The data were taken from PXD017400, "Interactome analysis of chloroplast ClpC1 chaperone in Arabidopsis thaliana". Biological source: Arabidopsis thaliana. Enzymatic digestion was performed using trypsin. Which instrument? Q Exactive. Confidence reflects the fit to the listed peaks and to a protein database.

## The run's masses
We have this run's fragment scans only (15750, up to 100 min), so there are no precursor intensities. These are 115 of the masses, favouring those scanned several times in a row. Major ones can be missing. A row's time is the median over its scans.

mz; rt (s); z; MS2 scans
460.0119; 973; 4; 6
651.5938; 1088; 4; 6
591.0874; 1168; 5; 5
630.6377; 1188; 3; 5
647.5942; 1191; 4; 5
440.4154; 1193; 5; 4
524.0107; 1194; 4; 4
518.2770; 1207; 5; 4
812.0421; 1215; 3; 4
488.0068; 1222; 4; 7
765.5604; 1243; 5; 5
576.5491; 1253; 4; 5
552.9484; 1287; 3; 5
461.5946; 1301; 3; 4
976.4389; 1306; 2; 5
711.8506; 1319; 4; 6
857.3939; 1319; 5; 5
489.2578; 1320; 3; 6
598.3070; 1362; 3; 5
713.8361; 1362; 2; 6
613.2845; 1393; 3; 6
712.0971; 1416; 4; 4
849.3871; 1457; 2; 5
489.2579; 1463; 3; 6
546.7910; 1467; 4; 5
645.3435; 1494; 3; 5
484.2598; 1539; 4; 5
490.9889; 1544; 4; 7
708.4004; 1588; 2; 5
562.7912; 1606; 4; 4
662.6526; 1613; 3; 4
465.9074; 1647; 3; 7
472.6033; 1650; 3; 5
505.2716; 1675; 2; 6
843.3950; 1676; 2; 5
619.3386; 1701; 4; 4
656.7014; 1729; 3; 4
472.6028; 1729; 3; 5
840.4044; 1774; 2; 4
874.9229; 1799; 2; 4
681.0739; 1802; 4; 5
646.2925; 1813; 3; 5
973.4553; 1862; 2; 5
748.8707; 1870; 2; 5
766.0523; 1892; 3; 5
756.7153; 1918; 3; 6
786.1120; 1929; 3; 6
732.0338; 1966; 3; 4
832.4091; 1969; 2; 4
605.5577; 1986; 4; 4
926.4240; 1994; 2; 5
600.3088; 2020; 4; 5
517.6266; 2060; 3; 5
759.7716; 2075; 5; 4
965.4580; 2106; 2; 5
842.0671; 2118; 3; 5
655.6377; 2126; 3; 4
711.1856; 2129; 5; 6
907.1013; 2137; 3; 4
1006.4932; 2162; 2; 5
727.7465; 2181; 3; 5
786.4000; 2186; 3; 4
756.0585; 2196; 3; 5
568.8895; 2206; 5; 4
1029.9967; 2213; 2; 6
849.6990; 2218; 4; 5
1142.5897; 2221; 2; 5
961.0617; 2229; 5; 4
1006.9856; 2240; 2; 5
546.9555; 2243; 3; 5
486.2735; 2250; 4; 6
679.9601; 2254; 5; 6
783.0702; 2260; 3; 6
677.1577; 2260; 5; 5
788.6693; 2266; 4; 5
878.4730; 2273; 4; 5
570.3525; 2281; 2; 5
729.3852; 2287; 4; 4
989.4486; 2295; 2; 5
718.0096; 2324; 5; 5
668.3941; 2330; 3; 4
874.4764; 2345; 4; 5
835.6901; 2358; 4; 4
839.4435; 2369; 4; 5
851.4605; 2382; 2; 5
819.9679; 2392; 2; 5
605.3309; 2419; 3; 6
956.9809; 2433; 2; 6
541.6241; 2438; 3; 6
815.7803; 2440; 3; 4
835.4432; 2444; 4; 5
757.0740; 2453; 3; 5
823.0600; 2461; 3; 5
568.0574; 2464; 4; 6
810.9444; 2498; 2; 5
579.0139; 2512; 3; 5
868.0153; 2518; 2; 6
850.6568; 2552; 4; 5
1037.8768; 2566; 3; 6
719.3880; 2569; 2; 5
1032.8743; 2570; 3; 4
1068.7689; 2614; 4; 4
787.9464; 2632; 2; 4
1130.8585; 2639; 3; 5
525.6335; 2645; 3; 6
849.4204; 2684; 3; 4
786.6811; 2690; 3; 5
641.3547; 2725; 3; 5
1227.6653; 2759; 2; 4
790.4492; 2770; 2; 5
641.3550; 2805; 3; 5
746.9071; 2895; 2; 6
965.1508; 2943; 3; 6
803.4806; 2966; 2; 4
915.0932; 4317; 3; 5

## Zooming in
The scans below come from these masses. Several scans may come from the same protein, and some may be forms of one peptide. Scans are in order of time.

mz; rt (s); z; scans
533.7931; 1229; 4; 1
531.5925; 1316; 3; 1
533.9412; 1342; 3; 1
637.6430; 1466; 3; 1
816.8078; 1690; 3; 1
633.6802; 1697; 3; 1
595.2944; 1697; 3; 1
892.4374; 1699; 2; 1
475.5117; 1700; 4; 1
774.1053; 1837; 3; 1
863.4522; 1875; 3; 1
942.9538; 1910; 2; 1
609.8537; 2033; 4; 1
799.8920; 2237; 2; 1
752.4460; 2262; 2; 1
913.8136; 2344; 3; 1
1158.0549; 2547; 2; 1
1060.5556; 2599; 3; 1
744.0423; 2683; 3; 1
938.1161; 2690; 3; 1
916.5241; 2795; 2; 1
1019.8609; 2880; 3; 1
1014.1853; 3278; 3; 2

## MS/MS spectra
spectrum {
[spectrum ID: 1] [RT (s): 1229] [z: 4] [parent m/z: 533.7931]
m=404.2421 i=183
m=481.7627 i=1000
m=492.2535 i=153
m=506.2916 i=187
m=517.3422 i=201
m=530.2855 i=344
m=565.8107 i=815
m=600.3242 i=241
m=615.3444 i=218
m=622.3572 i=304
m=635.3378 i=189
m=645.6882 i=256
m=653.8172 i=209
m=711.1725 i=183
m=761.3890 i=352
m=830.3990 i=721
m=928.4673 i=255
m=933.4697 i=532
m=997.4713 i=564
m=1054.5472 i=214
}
Peak identities: 517.3422 (y4+), 761.3890 (y6+), 481.7627 (b8++), 530.2855 (b9++), 565.8107 (b10++), 622.3572 (b11++)
Top candidate: ALQHLRENPALQDEIEKK, fairly confident

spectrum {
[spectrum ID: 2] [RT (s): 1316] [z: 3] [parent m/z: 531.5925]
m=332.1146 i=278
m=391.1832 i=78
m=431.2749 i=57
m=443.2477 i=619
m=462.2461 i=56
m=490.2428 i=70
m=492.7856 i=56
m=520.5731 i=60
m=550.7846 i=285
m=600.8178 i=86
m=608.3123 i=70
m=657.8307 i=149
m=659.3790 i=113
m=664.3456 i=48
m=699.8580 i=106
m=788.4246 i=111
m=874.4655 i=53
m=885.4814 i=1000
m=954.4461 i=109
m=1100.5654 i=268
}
Peak identities: 431.2749 (y3+), 659.3790 (y5+), 788.4246 (y6+), 885.4814 (y7+), 443.2477 (y7++), 492.7856 (y8++)
Top candidate: NYTDDVPEEVKQR, fairly confident

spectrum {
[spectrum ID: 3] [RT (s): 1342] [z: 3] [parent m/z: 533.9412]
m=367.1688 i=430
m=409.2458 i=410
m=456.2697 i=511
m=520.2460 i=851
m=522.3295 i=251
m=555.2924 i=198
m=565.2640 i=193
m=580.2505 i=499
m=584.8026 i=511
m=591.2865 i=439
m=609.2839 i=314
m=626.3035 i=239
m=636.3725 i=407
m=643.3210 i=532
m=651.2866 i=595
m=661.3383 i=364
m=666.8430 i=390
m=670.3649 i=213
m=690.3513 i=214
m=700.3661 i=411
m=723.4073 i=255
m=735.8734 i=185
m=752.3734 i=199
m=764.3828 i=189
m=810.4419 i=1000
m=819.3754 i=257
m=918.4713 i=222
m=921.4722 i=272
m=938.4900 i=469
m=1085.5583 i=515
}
Peak identities: 409.2458 (y3+), 522.3295 (y4+), 636.3725 (y5+), 723.4073 (y6+), 810.4419 (y7+), 938.4900 (y8+), 1085.5583 (y9+), 700.3661 (y12++), 735.8734 (y13++), 921.4722 (y8-NH3+)
Top candidate: EAADKFQSSNLYVK, confident

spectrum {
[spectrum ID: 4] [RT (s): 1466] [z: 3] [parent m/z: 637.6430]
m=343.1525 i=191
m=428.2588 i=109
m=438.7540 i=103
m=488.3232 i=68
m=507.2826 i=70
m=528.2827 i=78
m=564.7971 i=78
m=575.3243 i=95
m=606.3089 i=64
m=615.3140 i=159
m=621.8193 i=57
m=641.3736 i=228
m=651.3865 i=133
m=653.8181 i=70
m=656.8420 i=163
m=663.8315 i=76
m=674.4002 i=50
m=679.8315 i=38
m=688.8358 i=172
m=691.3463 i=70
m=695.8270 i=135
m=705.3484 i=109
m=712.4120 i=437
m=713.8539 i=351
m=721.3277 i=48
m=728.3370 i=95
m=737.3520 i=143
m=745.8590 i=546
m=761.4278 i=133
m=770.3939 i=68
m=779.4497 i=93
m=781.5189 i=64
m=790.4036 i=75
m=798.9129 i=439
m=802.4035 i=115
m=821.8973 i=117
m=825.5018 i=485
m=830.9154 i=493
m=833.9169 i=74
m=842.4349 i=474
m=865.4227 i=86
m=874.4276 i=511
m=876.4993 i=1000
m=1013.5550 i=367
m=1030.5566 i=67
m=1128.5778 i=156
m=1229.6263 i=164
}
Peak identities: 488.3232 (y4+), 651.3865 (y5+), 779.4497 (y6+), 876.4993 (y7+), 438.7540 (y7++), 1013.5550 (y8+), 507.2826 (y8++), 1128.5778 (y9+), 564.7971 (y9++), 1229.6263 (y10+), 615.3140 (y10++), 688.8358 (y11++), 745.8590 (y12++), 802.4035 (y13++), 830.9154 (y14++), 874.4276 (y15++), 761.4278 (y6-H2O+), 606.3089 (y10-H2O++), 656.8420 (y11-CH4SO++), 679.8315 (y11-H2O++), 737.3520 (y12-NH3++), 798.9129 (y14-CH4SO++), 821.8973 (y14-H2O++), 842.4349 (y15-CH4SO++), 865.4227 (y15-H2O++)
Top candidate: YSGLNM(ox)TDHPQYITVR, confident

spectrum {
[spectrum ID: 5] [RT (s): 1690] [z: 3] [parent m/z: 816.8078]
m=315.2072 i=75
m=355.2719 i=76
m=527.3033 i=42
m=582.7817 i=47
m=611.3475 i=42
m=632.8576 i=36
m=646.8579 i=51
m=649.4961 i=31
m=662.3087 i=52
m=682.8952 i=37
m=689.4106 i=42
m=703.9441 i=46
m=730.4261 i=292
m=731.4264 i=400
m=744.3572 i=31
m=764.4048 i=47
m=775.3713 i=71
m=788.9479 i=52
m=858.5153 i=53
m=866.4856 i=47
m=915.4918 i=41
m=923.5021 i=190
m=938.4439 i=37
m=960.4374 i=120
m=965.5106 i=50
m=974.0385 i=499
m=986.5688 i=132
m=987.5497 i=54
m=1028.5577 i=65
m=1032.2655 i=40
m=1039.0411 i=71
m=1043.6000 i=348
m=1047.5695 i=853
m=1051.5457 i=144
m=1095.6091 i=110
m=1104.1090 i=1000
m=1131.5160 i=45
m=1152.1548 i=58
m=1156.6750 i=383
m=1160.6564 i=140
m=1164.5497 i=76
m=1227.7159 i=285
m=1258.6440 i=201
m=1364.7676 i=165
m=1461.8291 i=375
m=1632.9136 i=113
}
Peak identities: 730.4261 (y6+), 858.5153 (y7+), 986.5688 (y8+), 1043.6000 (y9+), 1156.6750 (y10+), 1227.7159 (y11+), 1364.7676 (y12+), 682.8952 (y12++), 1461.8291 (y13+), 731.4264 (y13++), 1632.9136 (y15+), 866.4856 (y16++), 923.5021 (y17++), 974.0385 (y18++), 1047.5695 (y19++), 1104.1090 (y20++), 1160.6564 (y21++), 355.2719 (b3+), 987.5497 (b9+), 611.3475 (b11++), 646.8579 (b12++), 965.5106 (y18-NH3++), 1039.0411 (y19-NH3++), 1095.6091 (y20-NH3++), 1152.1548 (y21-NH3++)
Top candidate: KIIFTNVGNPHALGQKPLTFPR, confident

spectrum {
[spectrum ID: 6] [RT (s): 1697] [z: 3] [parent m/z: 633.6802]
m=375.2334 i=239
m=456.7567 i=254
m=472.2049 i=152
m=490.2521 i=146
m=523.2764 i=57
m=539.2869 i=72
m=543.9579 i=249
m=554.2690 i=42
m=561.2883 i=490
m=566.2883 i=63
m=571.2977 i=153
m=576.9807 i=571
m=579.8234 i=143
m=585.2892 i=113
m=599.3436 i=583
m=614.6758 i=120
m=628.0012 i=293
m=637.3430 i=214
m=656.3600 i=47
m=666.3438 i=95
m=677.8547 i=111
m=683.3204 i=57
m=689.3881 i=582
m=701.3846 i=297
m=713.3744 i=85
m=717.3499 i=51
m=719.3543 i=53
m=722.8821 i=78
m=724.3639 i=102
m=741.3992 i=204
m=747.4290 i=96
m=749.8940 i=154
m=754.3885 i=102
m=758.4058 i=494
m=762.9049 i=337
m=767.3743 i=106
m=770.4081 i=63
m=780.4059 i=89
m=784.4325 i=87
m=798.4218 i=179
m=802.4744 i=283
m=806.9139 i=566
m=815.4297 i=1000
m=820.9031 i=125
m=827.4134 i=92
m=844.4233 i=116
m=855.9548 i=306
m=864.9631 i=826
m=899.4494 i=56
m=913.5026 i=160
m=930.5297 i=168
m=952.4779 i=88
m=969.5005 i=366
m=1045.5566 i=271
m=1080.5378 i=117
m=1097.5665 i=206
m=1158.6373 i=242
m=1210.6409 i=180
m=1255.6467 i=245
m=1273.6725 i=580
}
Peak identities: 490.2521 (y4+), 561.2883 (y5+), 689.3881 (y6+), 802.4744 (y7+), 930.5297 (y8+), 1045.5566 (y9+), 523.2764 (y9++), 1158.6373 (y10+), 579.8234 (y10++), 1273.6725 (y11+), 637.3430 (y11++), 701.3846 (y12++), 758.4058 (y13++), 815.4297 (y14++), 543.9579 (y14+++), 864.9631 (y15++), 576.9807 (y15+++), 614.6758 (y16+++), 741.3992 (b7+), 969.5005 (b9+), 1097.5665 (b10+), 1210.6409 (b11+), 762.9049 (b14++), 913.5026 (y8-NH3+), 456.7567 (y8-H2O++), 1255.6467 (y11-H2O+), 749.8940 (y13-NH3++), 806.9139 (y14-NH3++), 855.9548 (y15-H2O++), 724.3639 (b7-NH3+), 952.4779 (b9-NH3+), 1080.5378 (b10-NH3+), 754.3885 (b14-NH3++), 628.0012 (p-NH3+++), 472.2049 (internal DLDQ)
Top candidate: GLVNNKDLDQLKADVEK, confident

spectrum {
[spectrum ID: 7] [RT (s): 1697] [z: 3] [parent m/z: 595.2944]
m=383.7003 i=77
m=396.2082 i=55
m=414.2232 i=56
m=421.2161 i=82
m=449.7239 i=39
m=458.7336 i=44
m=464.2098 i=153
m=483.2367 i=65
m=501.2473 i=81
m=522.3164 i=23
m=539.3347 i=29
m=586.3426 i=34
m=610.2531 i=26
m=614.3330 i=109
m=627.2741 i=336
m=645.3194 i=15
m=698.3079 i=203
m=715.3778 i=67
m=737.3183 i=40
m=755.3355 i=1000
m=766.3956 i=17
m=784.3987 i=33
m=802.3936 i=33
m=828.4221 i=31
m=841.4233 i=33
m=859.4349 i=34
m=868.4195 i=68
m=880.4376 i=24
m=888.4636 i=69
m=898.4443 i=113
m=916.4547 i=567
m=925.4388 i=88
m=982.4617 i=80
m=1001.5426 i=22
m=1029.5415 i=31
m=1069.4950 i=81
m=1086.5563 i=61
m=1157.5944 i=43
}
Peak identities: 464.2098 (y4+), 627.2741 (y5+), 698.3079 (y6+), 755.3355 (y7+), 868.4195 (y8+), 925.4388 (y9+), 982.4617 (y10+), 1069.4950 (y11+), 501.2473 (b4+), 614.3330 (b5+), 715.3778 (b6+), 859.4349 (b8+), 916.4547 (b9+), 458.7336 (b9++), 1029.5415 (b10+), 1086.5563 (b11+), 1157.5944 (b12+), 610.2531 (y5-NH3+), 737.3183 (y7-H2O+), 396.2082 (b3-H2O+), 483.2367 (b4-H2O+), 784.3987 (b7-H2O+), 841.4233 (b8-H2O+), 421.2161 (b8-H2O++), 898.4443 (b9-H2O+), 449.7239 (b9-H2O++), 888.4636 (a9+), 1001.5426 (a10+)
Top candidate: HYLSLTSGGLGAYSDSR, confident

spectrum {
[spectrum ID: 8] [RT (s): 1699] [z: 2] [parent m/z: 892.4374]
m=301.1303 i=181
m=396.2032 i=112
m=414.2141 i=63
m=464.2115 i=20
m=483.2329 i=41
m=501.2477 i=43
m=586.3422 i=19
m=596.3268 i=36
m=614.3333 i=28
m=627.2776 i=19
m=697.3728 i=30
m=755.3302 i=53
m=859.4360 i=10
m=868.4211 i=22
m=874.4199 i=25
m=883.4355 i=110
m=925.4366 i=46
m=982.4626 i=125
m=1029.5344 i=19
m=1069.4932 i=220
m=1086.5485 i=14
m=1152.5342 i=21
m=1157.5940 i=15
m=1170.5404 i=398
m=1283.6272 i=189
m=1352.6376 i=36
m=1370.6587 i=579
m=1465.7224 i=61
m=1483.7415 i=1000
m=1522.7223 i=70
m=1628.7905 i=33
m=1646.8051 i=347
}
Same neutral mass as scan 7, in a different charge state and at about the same time. Recurring here: scan 7's b12+, y4+, y5+, y7+, y8+, y9+, y10+ and y11+.
Peak identities: 464.2115 (y4+), 627.2776 (y5+), 755.3302 (y7+), 868.4211 (y8+), 925.4366 (y9+), 982.4626 (y10+), 1069.4932 (y11+), 1170.5404 (y12+), 1283.6272 (y13+), 1370.6587 (y14+), 1483.7415 (y15+), 1646.8051 (y16+), 301.1303 (b2+), 414.2141 (b3+), 501.2477 (b4+), 614.3333 (b5+), 859.4360 (b8+), 1029.5344 (b10+), 1157.5940 (b12+), 1522.7223 (b15+), 1152.5342 (y12-H2O+), 1352.6376 (y14-H2O+), 1465.7224 (y15-H2O+), 1628.7905 (y16-H2O+), 396.2032 (b3-H2O+), 483.2329 (b4-H2O+), 596.3268 (b5-H2O+), 697.3728 (b6-H2O+), 883.4355 (p-H2O++)
Top candidate: HYLSLTSGGLGAYSDSR, confident

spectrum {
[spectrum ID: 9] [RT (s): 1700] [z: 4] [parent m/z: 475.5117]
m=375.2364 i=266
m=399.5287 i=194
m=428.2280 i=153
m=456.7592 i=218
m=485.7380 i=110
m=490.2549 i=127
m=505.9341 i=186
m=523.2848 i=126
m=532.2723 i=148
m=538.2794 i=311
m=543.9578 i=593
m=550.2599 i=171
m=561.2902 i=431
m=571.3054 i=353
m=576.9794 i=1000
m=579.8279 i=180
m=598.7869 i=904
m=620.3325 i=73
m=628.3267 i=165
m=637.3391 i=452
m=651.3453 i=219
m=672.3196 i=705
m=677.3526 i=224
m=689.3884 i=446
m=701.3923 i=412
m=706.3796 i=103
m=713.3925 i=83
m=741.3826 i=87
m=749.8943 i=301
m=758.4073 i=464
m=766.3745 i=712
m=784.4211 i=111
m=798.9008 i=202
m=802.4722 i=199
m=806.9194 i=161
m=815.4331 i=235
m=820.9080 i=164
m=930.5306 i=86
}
Same neutral mass as scan 6, at another charge and at about the same time. Shared peaks include that scan's y9++, y10++, y11++, y12++, y13++, y14++, y14+++ and y15+++.
Peak identities: 490.2549 (y4+), 561.2902 (y5+), 689.3884 (y6+), 802.4722 (y7+), 930.5306 (y8+), 523.2848 (y9++), 579.8279 (y10++), 637.3391 (y11++), 701.3923 (y12++), 758.4073 (y13++), 505.9341 (y13+++), 815.4331 (y14++), 543.9578 (y14+++), 576.9794 (y15+++), 741.3826 (b7+), 456.7592 (y8-H2O++), 571.3054 (y10-NH3++), 628.3267 (y11-H2O++), 749.8943 (y13-NH3++), 806.9194 (y14-NH3++)
Top candidate: GLVNNKDLDQLKADVEK, confident

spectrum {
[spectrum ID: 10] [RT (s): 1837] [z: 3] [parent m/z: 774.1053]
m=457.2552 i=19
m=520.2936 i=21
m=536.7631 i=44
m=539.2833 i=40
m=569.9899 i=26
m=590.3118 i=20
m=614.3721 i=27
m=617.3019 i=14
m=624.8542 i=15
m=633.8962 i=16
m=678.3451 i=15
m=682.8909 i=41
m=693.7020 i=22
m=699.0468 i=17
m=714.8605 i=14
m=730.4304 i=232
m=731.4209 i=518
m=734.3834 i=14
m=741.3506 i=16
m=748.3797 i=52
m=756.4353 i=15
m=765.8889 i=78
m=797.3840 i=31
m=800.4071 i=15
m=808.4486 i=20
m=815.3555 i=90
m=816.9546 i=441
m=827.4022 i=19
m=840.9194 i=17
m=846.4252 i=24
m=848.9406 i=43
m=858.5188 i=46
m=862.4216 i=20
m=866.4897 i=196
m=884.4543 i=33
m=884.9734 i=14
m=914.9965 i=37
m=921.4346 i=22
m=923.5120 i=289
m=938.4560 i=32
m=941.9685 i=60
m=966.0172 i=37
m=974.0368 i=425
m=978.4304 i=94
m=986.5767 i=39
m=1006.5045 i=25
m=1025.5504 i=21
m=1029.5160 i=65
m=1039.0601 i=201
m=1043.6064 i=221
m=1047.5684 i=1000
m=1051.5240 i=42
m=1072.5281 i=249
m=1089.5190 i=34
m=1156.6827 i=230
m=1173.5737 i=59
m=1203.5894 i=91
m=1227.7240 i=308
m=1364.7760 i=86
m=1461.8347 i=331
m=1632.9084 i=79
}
Relative to scan 5, this peptide measures about 128.11 Da lighter. The peaks in common include that scan's y12++, y13+, y13++, y15+, y16++, y17++, y18++ and y19++.
Peak identities: 520.2936 (y4+), 730.4304 (y6+), 858.5188 (y7+), 986.5767 (y8+), 1043.6064 (y9+), 1156.6827 (y10+), 1227.7240 (y11+), 614.3721 (y11++), 1364.7760 (y12+), 682.8909 (y12++), 1461.8347 (y13+), 731.4209 (y13++), 1632.9084 (y15+), 816.9546 (y15++), 866.4897 (y16++), 923.5120 (y17++), 974.0368 (y18++), 1047.5684 (y19++), 808.4486 (y15-NH3++), 914.9965 (y17-NH3++), 1039.0601 (y19-NH3++)
Top candidate: IIFTNVGNPHALGQKPLTFPR, confident

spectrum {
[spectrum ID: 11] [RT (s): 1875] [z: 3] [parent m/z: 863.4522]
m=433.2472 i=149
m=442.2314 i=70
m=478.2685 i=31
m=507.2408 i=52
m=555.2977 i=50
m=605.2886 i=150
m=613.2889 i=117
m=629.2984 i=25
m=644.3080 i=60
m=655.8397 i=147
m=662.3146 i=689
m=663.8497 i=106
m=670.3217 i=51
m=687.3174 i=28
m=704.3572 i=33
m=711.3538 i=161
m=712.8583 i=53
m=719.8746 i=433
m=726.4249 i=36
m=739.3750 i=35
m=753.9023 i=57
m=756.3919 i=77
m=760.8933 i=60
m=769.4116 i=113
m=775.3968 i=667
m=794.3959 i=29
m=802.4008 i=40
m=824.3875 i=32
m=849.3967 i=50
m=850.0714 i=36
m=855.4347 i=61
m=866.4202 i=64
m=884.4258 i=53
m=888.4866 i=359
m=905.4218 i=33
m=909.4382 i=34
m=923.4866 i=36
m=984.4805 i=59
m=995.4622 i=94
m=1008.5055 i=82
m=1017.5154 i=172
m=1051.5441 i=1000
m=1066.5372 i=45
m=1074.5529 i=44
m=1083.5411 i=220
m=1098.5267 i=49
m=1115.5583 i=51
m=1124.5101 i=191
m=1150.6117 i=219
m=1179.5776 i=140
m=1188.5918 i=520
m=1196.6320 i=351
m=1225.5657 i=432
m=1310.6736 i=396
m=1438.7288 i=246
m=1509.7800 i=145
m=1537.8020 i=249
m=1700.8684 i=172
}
Peak identities: 433.2472 (y4+), 605.2886 (y6+), 662.3146 (y7+), 775.3968 (y8+), 888.4866 (y9+), 1051.5441 (y10+), 1150.6117 (y11+), 1017.5154 (y18++), 1188.5918 (y21++), 442.2314 (b4+), 1083.5411 (b9+), 1196.6320 (b10+), 1310.6736 (b11+), 655.8397 (b11++), 1438.7288 (b12+), 719.8746 (b12++), 1537.8020 (b13+), 769.4116 (b13++), 1700.8684 (b14+), 644.3080 (y7-H2O+), 1008.5055 (y18-H2O++), 1066.5372 (b9-NH3+), 711.3538 (b12-NH3++), 760.8933 (b13-NH3++)
Top candidate: IVDNIQDREINQVYIIGGDGTQK, confident

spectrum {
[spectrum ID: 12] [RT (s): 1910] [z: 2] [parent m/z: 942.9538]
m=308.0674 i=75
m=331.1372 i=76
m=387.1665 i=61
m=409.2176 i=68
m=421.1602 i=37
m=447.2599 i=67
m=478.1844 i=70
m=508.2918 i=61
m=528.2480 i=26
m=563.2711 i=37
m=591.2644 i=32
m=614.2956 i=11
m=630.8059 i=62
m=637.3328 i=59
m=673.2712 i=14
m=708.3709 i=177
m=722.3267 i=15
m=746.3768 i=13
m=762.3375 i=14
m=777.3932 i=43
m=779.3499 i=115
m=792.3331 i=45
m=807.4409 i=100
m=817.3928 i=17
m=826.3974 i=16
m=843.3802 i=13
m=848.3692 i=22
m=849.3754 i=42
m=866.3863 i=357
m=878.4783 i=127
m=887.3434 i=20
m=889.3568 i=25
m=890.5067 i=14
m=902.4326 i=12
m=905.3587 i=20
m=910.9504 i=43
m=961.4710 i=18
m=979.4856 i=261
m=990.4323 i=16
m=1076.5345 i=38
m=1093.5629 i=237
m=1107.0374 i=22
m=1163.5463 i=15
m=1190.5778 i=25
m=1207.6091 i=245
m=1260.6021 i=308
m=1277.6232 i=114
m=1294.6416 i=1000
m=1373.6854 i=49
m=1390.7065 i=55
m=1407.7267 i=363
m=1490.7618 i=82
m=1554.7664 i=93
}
Peak identities: 409.2176 (y3+), 508.2918 (y4+), 637.3328 (y5+), 708.3709 (y6+), 807.4409 (y7+), 878.4783 (y8+), 1093.5629 (y10+), 1207.6091 (y11+), 1294.6416 (y12+), 1407.7267 (y13+), 1554.7664 (y14+), 331.1372 (b3+), 478.1844 (b4+), 591.2644 (b5+), 792.3331 (b7+), 1076.5345 (y10-NH3+), 1190.5778 (y11-NH3+), 1277.6232 (y12-NH3+), 1390.7065 (y13-NH3+), 1490.7618 (y14-CH4SO+), 849.3754 (y15-NH3++), 614.2956 (b6-CH4SO+), 889.3568 (b8-NH3+), 563.2711 (a5+), 910.9504 (p-CH4SO++), 421.1602 (internal C(cam)M(ox)I)
Top candidate: AVC(cam)M(ox)ISNNTAVAEVFSR, confident

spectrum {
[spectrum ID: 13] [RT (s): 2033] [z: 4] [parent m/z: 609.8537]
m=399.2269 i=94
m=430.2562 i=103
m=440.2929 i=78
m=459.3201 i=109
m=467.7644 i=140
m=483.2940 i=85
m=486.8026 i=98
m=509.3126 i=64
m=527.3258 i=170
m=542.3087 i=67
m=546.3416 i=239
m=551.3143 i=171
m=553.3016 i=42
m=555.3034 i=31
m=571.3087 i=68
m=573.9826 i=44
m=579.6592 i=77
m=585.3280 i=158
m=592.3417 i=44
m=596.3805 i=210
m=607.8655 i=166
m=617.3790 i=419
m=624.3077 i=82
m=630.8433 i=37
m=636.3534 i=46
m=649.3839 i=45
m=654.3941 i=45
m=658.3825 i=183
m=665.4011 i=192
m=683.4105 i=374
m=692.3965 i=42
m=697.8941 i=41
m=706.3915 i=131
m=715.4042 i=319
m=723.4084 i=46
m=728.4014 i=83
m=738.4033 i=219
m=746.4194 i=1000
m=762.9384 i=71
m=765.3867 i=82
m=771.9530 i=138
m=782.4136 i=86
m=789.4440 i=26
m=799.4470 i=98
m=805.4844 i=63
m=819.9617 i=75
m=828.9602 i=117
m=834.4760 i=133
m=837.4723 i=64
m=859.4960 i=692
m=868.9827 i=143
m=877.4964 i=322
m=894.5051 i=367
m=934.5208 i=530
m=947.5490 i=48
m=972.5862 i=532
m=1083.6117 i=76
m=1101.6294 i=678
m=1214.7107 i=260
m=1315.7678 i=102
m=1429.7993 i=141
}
Peak identities: 546.3416 (y5+), 617.3790 (y6+), 746.4194 (y7+), 859.4960 (y8+), 430.2562 (y8++), 972.5862 (y9+), 486.8026 (y9++), 1101.6294 (y10+), 551.3143 (y10++), 1214.7107 (y11+), 607.8655 (y11++), 1315.7678 (y12+), 658.3825 (y12++), 1429.7993 (y13+), 715.4042 (y13++), 771.9530 (y14++), 828.9602 (y15++), 877.4964 (y16++), 585.3280 (y16+++), 483.2940 (b5+), 596.3805 (b6+), 683.4105 (b7+), 894.5051 (b9+), 789.4440 (b15++), 728.4014 (y7-H2O+), 1083.6117 (y10-H2O+), 542.3087 (y10-H2O++), 649.3839 (y12-H2O++), 706.3915 (y13-H2O++), 762.9384 (y14-H2O++), 819.9617 (y15-H2O++), 868.9827 (y16-NH3++), 665.4011 (b7-H2O+), 837.4723 (b16-NH3++), 399.2269 (internal PTLS)
Top candidate: GVKPTLSPNLNTLELIEASGVKR, confident

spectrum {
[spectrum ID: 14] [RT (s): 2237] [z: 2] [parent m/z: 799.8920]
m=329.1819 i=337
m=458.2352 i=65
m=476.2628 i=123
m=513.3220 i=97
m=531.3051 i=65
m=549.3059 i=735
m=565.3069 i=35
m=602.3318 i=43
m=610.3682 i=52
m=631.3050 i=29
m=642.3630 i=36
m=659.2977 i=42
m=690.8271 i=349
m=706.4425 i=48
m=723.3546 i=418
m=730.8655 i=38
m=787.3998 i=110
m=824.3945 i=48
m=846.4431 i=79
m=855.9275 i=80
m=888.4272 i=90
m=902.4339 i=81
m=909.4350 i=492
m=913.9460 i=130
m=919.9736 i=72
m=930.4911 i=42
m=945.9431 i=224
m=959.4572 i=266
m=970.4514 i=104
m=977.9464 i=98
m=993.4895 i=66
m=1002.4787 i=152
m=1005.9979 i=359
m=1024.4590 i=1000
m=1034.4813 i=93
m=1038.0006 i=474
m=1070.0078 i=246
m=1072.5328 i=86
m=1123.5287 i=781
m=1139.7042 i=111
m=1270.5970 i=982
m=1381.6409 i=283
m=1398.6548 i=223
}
Peak identities: 549.3059 (y5+), 723.3546 (y6+), 909.4350 (y7+), 1024.4590 (y8+), 1123.5287 (y9+), 1270.5970 (y10+), 1398.6548 (y11+), 329.1819 (b3+), 1381.6409 (y11-NH3+), 690.8271 (y11-H2O++)
Top candidate: TVQFVDWC(pam)PTGFK, fairly confident

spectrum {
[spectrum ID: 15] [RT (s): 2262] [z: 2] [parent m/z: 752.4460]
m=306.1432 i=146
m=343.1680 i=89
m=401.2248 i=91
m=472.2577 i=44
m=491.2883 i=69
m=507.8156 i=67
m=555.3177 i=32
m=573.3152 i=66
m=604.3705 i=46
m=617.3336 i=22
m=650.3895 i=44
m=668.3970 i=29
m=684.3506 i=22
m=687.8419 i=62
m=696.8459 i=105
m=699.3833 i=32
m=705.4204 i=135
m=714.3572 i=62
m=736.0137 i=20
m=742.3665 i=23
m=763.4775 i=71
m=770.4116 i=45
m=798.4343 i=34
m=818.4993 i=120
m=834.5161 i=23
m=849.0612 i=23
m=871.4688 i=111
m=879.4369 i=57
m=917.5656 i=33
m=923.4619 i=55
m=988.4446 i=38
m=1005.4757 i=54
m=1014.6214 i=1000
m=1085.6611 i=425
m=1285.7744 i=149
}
Peak identities: 491.2883 (y5+), 604.3705 (y6+), 705.4204 (y7+), 818.4993 (y8+), 917.5656 (y9+), 1014.6214 (y10+), 507.8156 (y10++), 1085.6611 (y11+), 1285.7744 (y13+), 306.1432 (b3+), 401.2248 (b4-H2O+), 472.2577 (b5-H2O+)
Top candidate: FASIAPVITLGSISK, confident

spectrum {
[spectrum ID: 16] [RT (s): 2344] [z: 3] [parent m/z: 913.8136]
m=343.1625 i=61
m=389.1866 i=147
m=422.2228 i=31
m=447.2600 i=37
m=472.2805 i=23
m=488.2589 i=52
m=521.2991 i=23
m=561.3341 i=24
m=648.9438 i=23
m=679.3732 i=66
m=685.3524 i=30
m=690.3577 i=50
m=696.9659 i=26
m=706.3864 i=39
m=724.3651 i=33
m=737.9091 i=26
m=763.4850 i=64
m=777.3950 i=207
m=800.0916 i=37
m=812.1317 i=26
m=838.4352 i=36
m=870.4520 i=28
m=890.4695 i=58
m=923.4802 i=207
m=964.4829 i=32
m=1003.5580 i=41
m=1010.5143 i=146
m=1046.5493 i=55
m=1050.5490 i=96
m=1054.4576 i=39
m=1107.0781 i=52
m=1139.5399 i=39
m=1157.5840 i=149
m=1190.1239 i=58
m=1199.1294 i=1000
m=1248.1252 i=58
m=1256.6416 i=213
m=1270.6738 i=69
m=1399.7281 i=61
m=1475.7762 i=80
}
Peak identities: 422.2228 (y4+), 521.2991 (y5+), 679.3732 (y7+), 923.4802 (y9+), 1010.5143 (y10+), 1157.5840 (y11+), 1270.6738 (y12+), 1399.7281 (y13+), 1050.5490 (y19++), 1107.0781 (y20++), 1199.1294 (y22++), 1256.6416 (y23++), 343.1625 (b3+), 1190.1239 (y22-H2O++), 1248.1252 (y23-NH3++)
Top candidate: NLDPSISDEKLKEIFSPFGTVTSSK, confident

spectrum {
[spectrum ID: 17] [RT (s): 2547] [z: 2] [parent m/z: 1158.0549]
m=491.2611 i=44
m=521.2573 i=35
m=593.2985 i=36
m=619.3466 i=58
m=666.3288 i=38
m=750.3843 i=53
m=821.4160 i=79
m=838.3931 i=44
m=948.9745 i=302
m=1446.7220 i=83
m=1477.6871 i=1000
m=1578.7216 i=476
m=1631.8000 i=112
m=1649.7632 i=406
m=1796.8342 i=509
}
Peak identities: 619.3466 (y6+), 750.3843 (y7+), 821.4160 (y8+), 1477.6871 (y14+), 1578.7216 (y15+), 1649.7632 (y16+), 1796.8342 (y17+), 666.3288 (b7+), 838.3931 (b9+)
Top candidate: GSGFVAFATPEEATEAMSQLSGK, fairly confident

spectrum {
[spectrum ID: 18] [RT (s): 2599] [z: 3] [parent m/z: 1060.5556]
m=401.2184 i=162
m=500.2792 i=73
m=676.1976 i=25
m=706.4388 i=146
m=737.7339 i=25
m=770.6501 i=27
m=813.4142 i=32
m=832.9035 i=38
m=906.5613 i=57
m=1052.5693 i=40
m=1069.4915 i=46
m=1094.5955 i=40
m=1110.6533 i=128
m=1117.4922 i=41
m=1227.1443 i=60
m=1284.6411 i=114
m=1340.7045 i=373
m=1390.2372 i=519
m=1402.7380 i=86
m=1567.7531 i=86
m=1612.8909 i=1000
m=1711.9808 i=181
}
Peak identities: 706.4388 (y6+), 906.5613 (y8+), 1110.6533 (y10+), 1402.7380 (y12+), 1612.8909 (y14+), 1711.9808 (y15+), 1340.7045 (y25++), 1390.2372 (y26++), 500.2792 (b5+), 1567.7531 (b16+), 832.9035 (b17++)
Top candidate: T(fo)TGIVLDSGDGVSHTVPIYEGFSLPHAILR, doubtful; alternatively TT(fo)GIVLDSGDGVSHTVPIYEGFSLPHAILR, doubtful; alternatively (fo)-TTGIVLDSGDGVSHTVPIYEGFSLPHAILR, doubtful
The doubt is over which residue is modified.

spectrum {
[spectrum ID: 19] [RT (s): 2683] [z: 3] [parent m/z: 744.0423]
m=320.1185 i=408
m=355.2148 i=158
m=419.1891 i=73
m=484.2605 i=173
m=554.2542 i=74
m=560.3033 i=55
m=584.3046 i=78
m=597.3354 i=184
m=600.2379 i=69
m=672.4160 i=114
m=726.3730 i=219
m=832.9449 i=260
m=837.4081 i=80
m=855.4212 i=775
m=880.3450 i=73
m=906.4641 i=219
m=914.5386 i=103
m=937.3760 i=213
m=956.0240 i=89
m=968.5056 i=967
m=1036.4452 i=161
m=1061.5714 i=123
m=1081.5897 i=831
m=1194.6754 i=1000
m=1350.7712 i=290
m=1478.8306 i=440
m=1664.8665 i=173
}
Peak identities: 355.2148 (y3+), 484.2605 (y4+), 597.3354 (y5+), 726.3730 (y6+), 855.4212 (y7+), 968.5056 (y8+), 1081.5897 (y9+), 1194.6754 (y10+), 1350.7712 (y12+), 1478.8306 (y14+), 1664.8665 (y16+), 832.9449 (y16++), 906.4641 (y17++), 320.1185 (b3+), 419.1891 (b4+), 880.3450 (b9+), 937.3760 (b10+), 1036.4452 (b11+), 837.4081 (y7-H2O+)
Top candidate: DGFVM(ox)GEGAGVLLLEELEHAK, confident

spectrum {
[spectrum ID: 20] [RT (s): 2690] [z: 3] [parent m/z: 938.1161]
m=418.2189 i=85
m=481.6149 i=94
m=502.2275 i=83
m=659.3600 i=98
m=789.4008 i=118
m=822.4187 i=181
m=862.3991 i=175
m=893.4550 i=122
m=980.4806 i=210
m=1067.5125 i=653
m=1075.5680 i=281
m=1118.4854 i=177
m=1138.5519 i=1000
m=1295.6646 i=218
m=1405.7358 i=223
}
Peak identities: 659.3600 (y6+), 822.4187 (y7+), 893.4550 (y8+), 980.4806 (y9+), 1067.5125 (y10+), 1138.5519 (y11+)
Top candidate: FNKQDFESDFIFGVASSAYQIEGGR, fairly confident

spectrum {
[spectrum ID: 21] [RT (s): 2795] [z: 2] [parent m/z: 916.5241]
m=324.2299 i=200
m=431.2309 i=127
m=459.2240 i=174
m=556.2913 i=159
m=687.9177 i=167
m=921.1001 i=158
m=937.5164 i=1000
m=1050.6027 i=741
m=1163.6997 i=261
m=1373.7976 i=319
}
Peak identities: 937.5164 (y8+), 1050.6027 (y9+), 1163.6997 (y10+), 1373.7976 (y12+), 459.2240 (b4+), 556.2913 (b5+), 431.2309 (a4+), 324.2299 (internal LPL)
Top candidate: (pyro)-QSFLPLILPINHDTLK, fairly confident

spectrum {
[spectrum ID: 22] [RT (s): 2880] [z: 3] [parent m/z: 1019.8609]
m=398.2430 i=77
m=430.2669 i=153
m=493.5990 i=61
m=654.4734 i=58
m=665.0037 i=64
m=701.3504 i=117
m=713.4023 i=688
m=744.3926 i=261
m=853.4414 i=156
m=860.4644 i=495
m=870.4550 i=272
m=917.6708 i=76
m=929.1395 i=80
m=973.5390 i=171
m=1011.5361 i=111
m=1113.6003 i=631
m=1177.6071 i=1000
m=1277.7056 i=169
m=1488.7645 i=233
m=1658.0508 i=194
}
Peak identities: 713.4023 (y7+), 860.4644 (y8+), 973.5390 (y9+), 1177.6071 (y11+), 744.3926 (y14++), 398.2430 (b4+), 870.4550 (b8+), 853.4414 (b8-NH3+), 701.3504 (internal PFLLDD)
Top candidate: QVVALC(cam)QAPFLLDDPNVGM(ox)LFPADAIAR, fairly confident

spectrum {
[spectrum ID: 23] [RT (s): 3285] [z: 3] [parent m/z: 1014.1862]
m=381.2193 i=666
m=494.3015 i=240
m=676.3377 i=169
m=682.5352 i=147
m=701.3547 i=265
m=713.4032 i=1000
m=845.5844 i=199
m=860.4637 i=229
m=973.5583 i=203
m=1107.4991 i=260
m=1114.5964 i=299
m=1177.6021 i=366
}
Compared with scan 22, the neutral mass is about 17.02 Da lighter. Recurring here: that scan's y7+, y8+, y9+ and y11+. Shifted by that mass: that scan's b4+ to 381.2193.
Peak identities: 713.4032 (y7+), 860.4637 (y8+), 973.5583 (y9+), 1177.6021 (y11+), 381.2193 (b4+), 494.3015 (b5+), 701.3547 (internal PFLLDD)
Top candidate: (pyro)-QVVALC(cam)QAPFLLDDPNVGM(ox)LFPADAIAR, tentative

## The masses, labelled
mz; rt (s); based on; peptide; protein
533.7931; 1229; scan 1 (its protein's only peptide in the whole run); ALQHLRENPALQDEIEKK; RECA (rests on one peptide)
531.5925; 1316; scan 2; NYTDDVPEEVKQR; At4g36390
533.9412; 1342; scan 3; EAADKFQSSNLYVK; PAB2
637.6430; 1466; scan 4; YSGLNM(ox)TDHPQYITVR; HCAR
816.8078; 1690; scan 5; KIIFTNVGNPHALGQKPLTFPR; GGAT1 (or a close relative)
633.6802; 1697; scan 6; GLVNNKDLDQLKADVEK; SHM4
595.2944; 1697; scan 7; HYLSLTSGGLGAYSDSR; GGAT1 (or a close relative)
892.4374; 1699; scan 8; HYLSLTSGGLGAYSDSR; GGAT1 (or a close relative)
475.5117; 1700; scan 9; GLVNNKDLDQLKADVEK; SHM4
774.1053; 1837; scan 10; IIFTNVGNPHALGQKPLTFPR; GGAT1 (or a close relative)
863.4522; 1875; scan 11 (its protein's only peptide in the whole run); IVDNIQDREINQVYIIGGDGTQK; PFK6 (rests on one peptide)
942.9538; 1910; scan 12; AVC(cam)M(ox)ISNNTAVAEVFSR; TUBA5 (or a close relative)
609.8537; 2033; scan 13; GVKPTLSPNLNTLELIEASGVKR; HCAR
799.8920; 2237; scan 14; TVQFVDWC(pam)PTGFK; TUBA5
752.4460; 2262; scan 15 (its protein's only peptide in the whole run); FASIAPVITLGSISK; TAT3 (rests on one peptide)
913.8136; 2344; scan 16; NLDPSISDEKLKEIFSPFGTVTSSK; PAB2
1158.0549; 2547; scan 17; GSGFVAFATPEEATEAMSQLSGK; PAB2
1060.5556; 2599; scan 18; T(fo)TGIVLDSGDGVSHTVPIYEGFSLPHAILR (only a guess); ACT8 (or a close relative), if the peptide is right
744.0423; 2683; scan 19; DGFVM(ox)GEGAGVLLLEELEHAK; KAS2
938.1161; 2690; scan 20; FNKQDFESDFIFGVASSAYQIEGGR; TGG2
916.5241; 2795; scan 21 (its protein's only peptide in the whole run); (pyro)-QSFLPLILPINHDTLK; PDIL5-2 (rests on one peptide)
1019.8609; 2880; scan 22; QVVALC(cam)QAPFLLDDPNVGM(ox)LFPADAIAR; GGAT1
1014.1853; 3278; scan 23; (pyro)-QVVALC(cam)QAPFLLDDPNVGM(ox)LFPADAIAR (uncertain); GGAT1, if the peptide is right

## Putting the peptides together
- Scans 3, 16 and 17: 3 peptides of Polyadenylate-binding protein 2 (PAB2, P42731). These scans cover residues 310-348 and 359-381 of its 629 residues.
- Scans 4 and 13: 2 peptides of 7-hydroxymethyl chlorophyll a reductase, chloroplastic (HCAR, Q8GS60). These scans cover residues 181-203 and 322-337 of its 462 residues.
- Scans 5, 7, 8, 10 and 22: 4 peptides of Glutamate--glyoxylate aminotransferase 1 (GGAT1, Q9LR30). These scans cover residues 39-88 and 91-107 of its 481 residues. 3 of the peptides could also come from a close relative. Scan 23 may belong here too.
- Scans 12 and 14: 2 peptides of Tubulin alpha-5 chain (TUBA5, B9DHQ0). These scans cover residues 340-352 and 374-390 of its 450 residues. 1 of the peptides could also come from a close relative.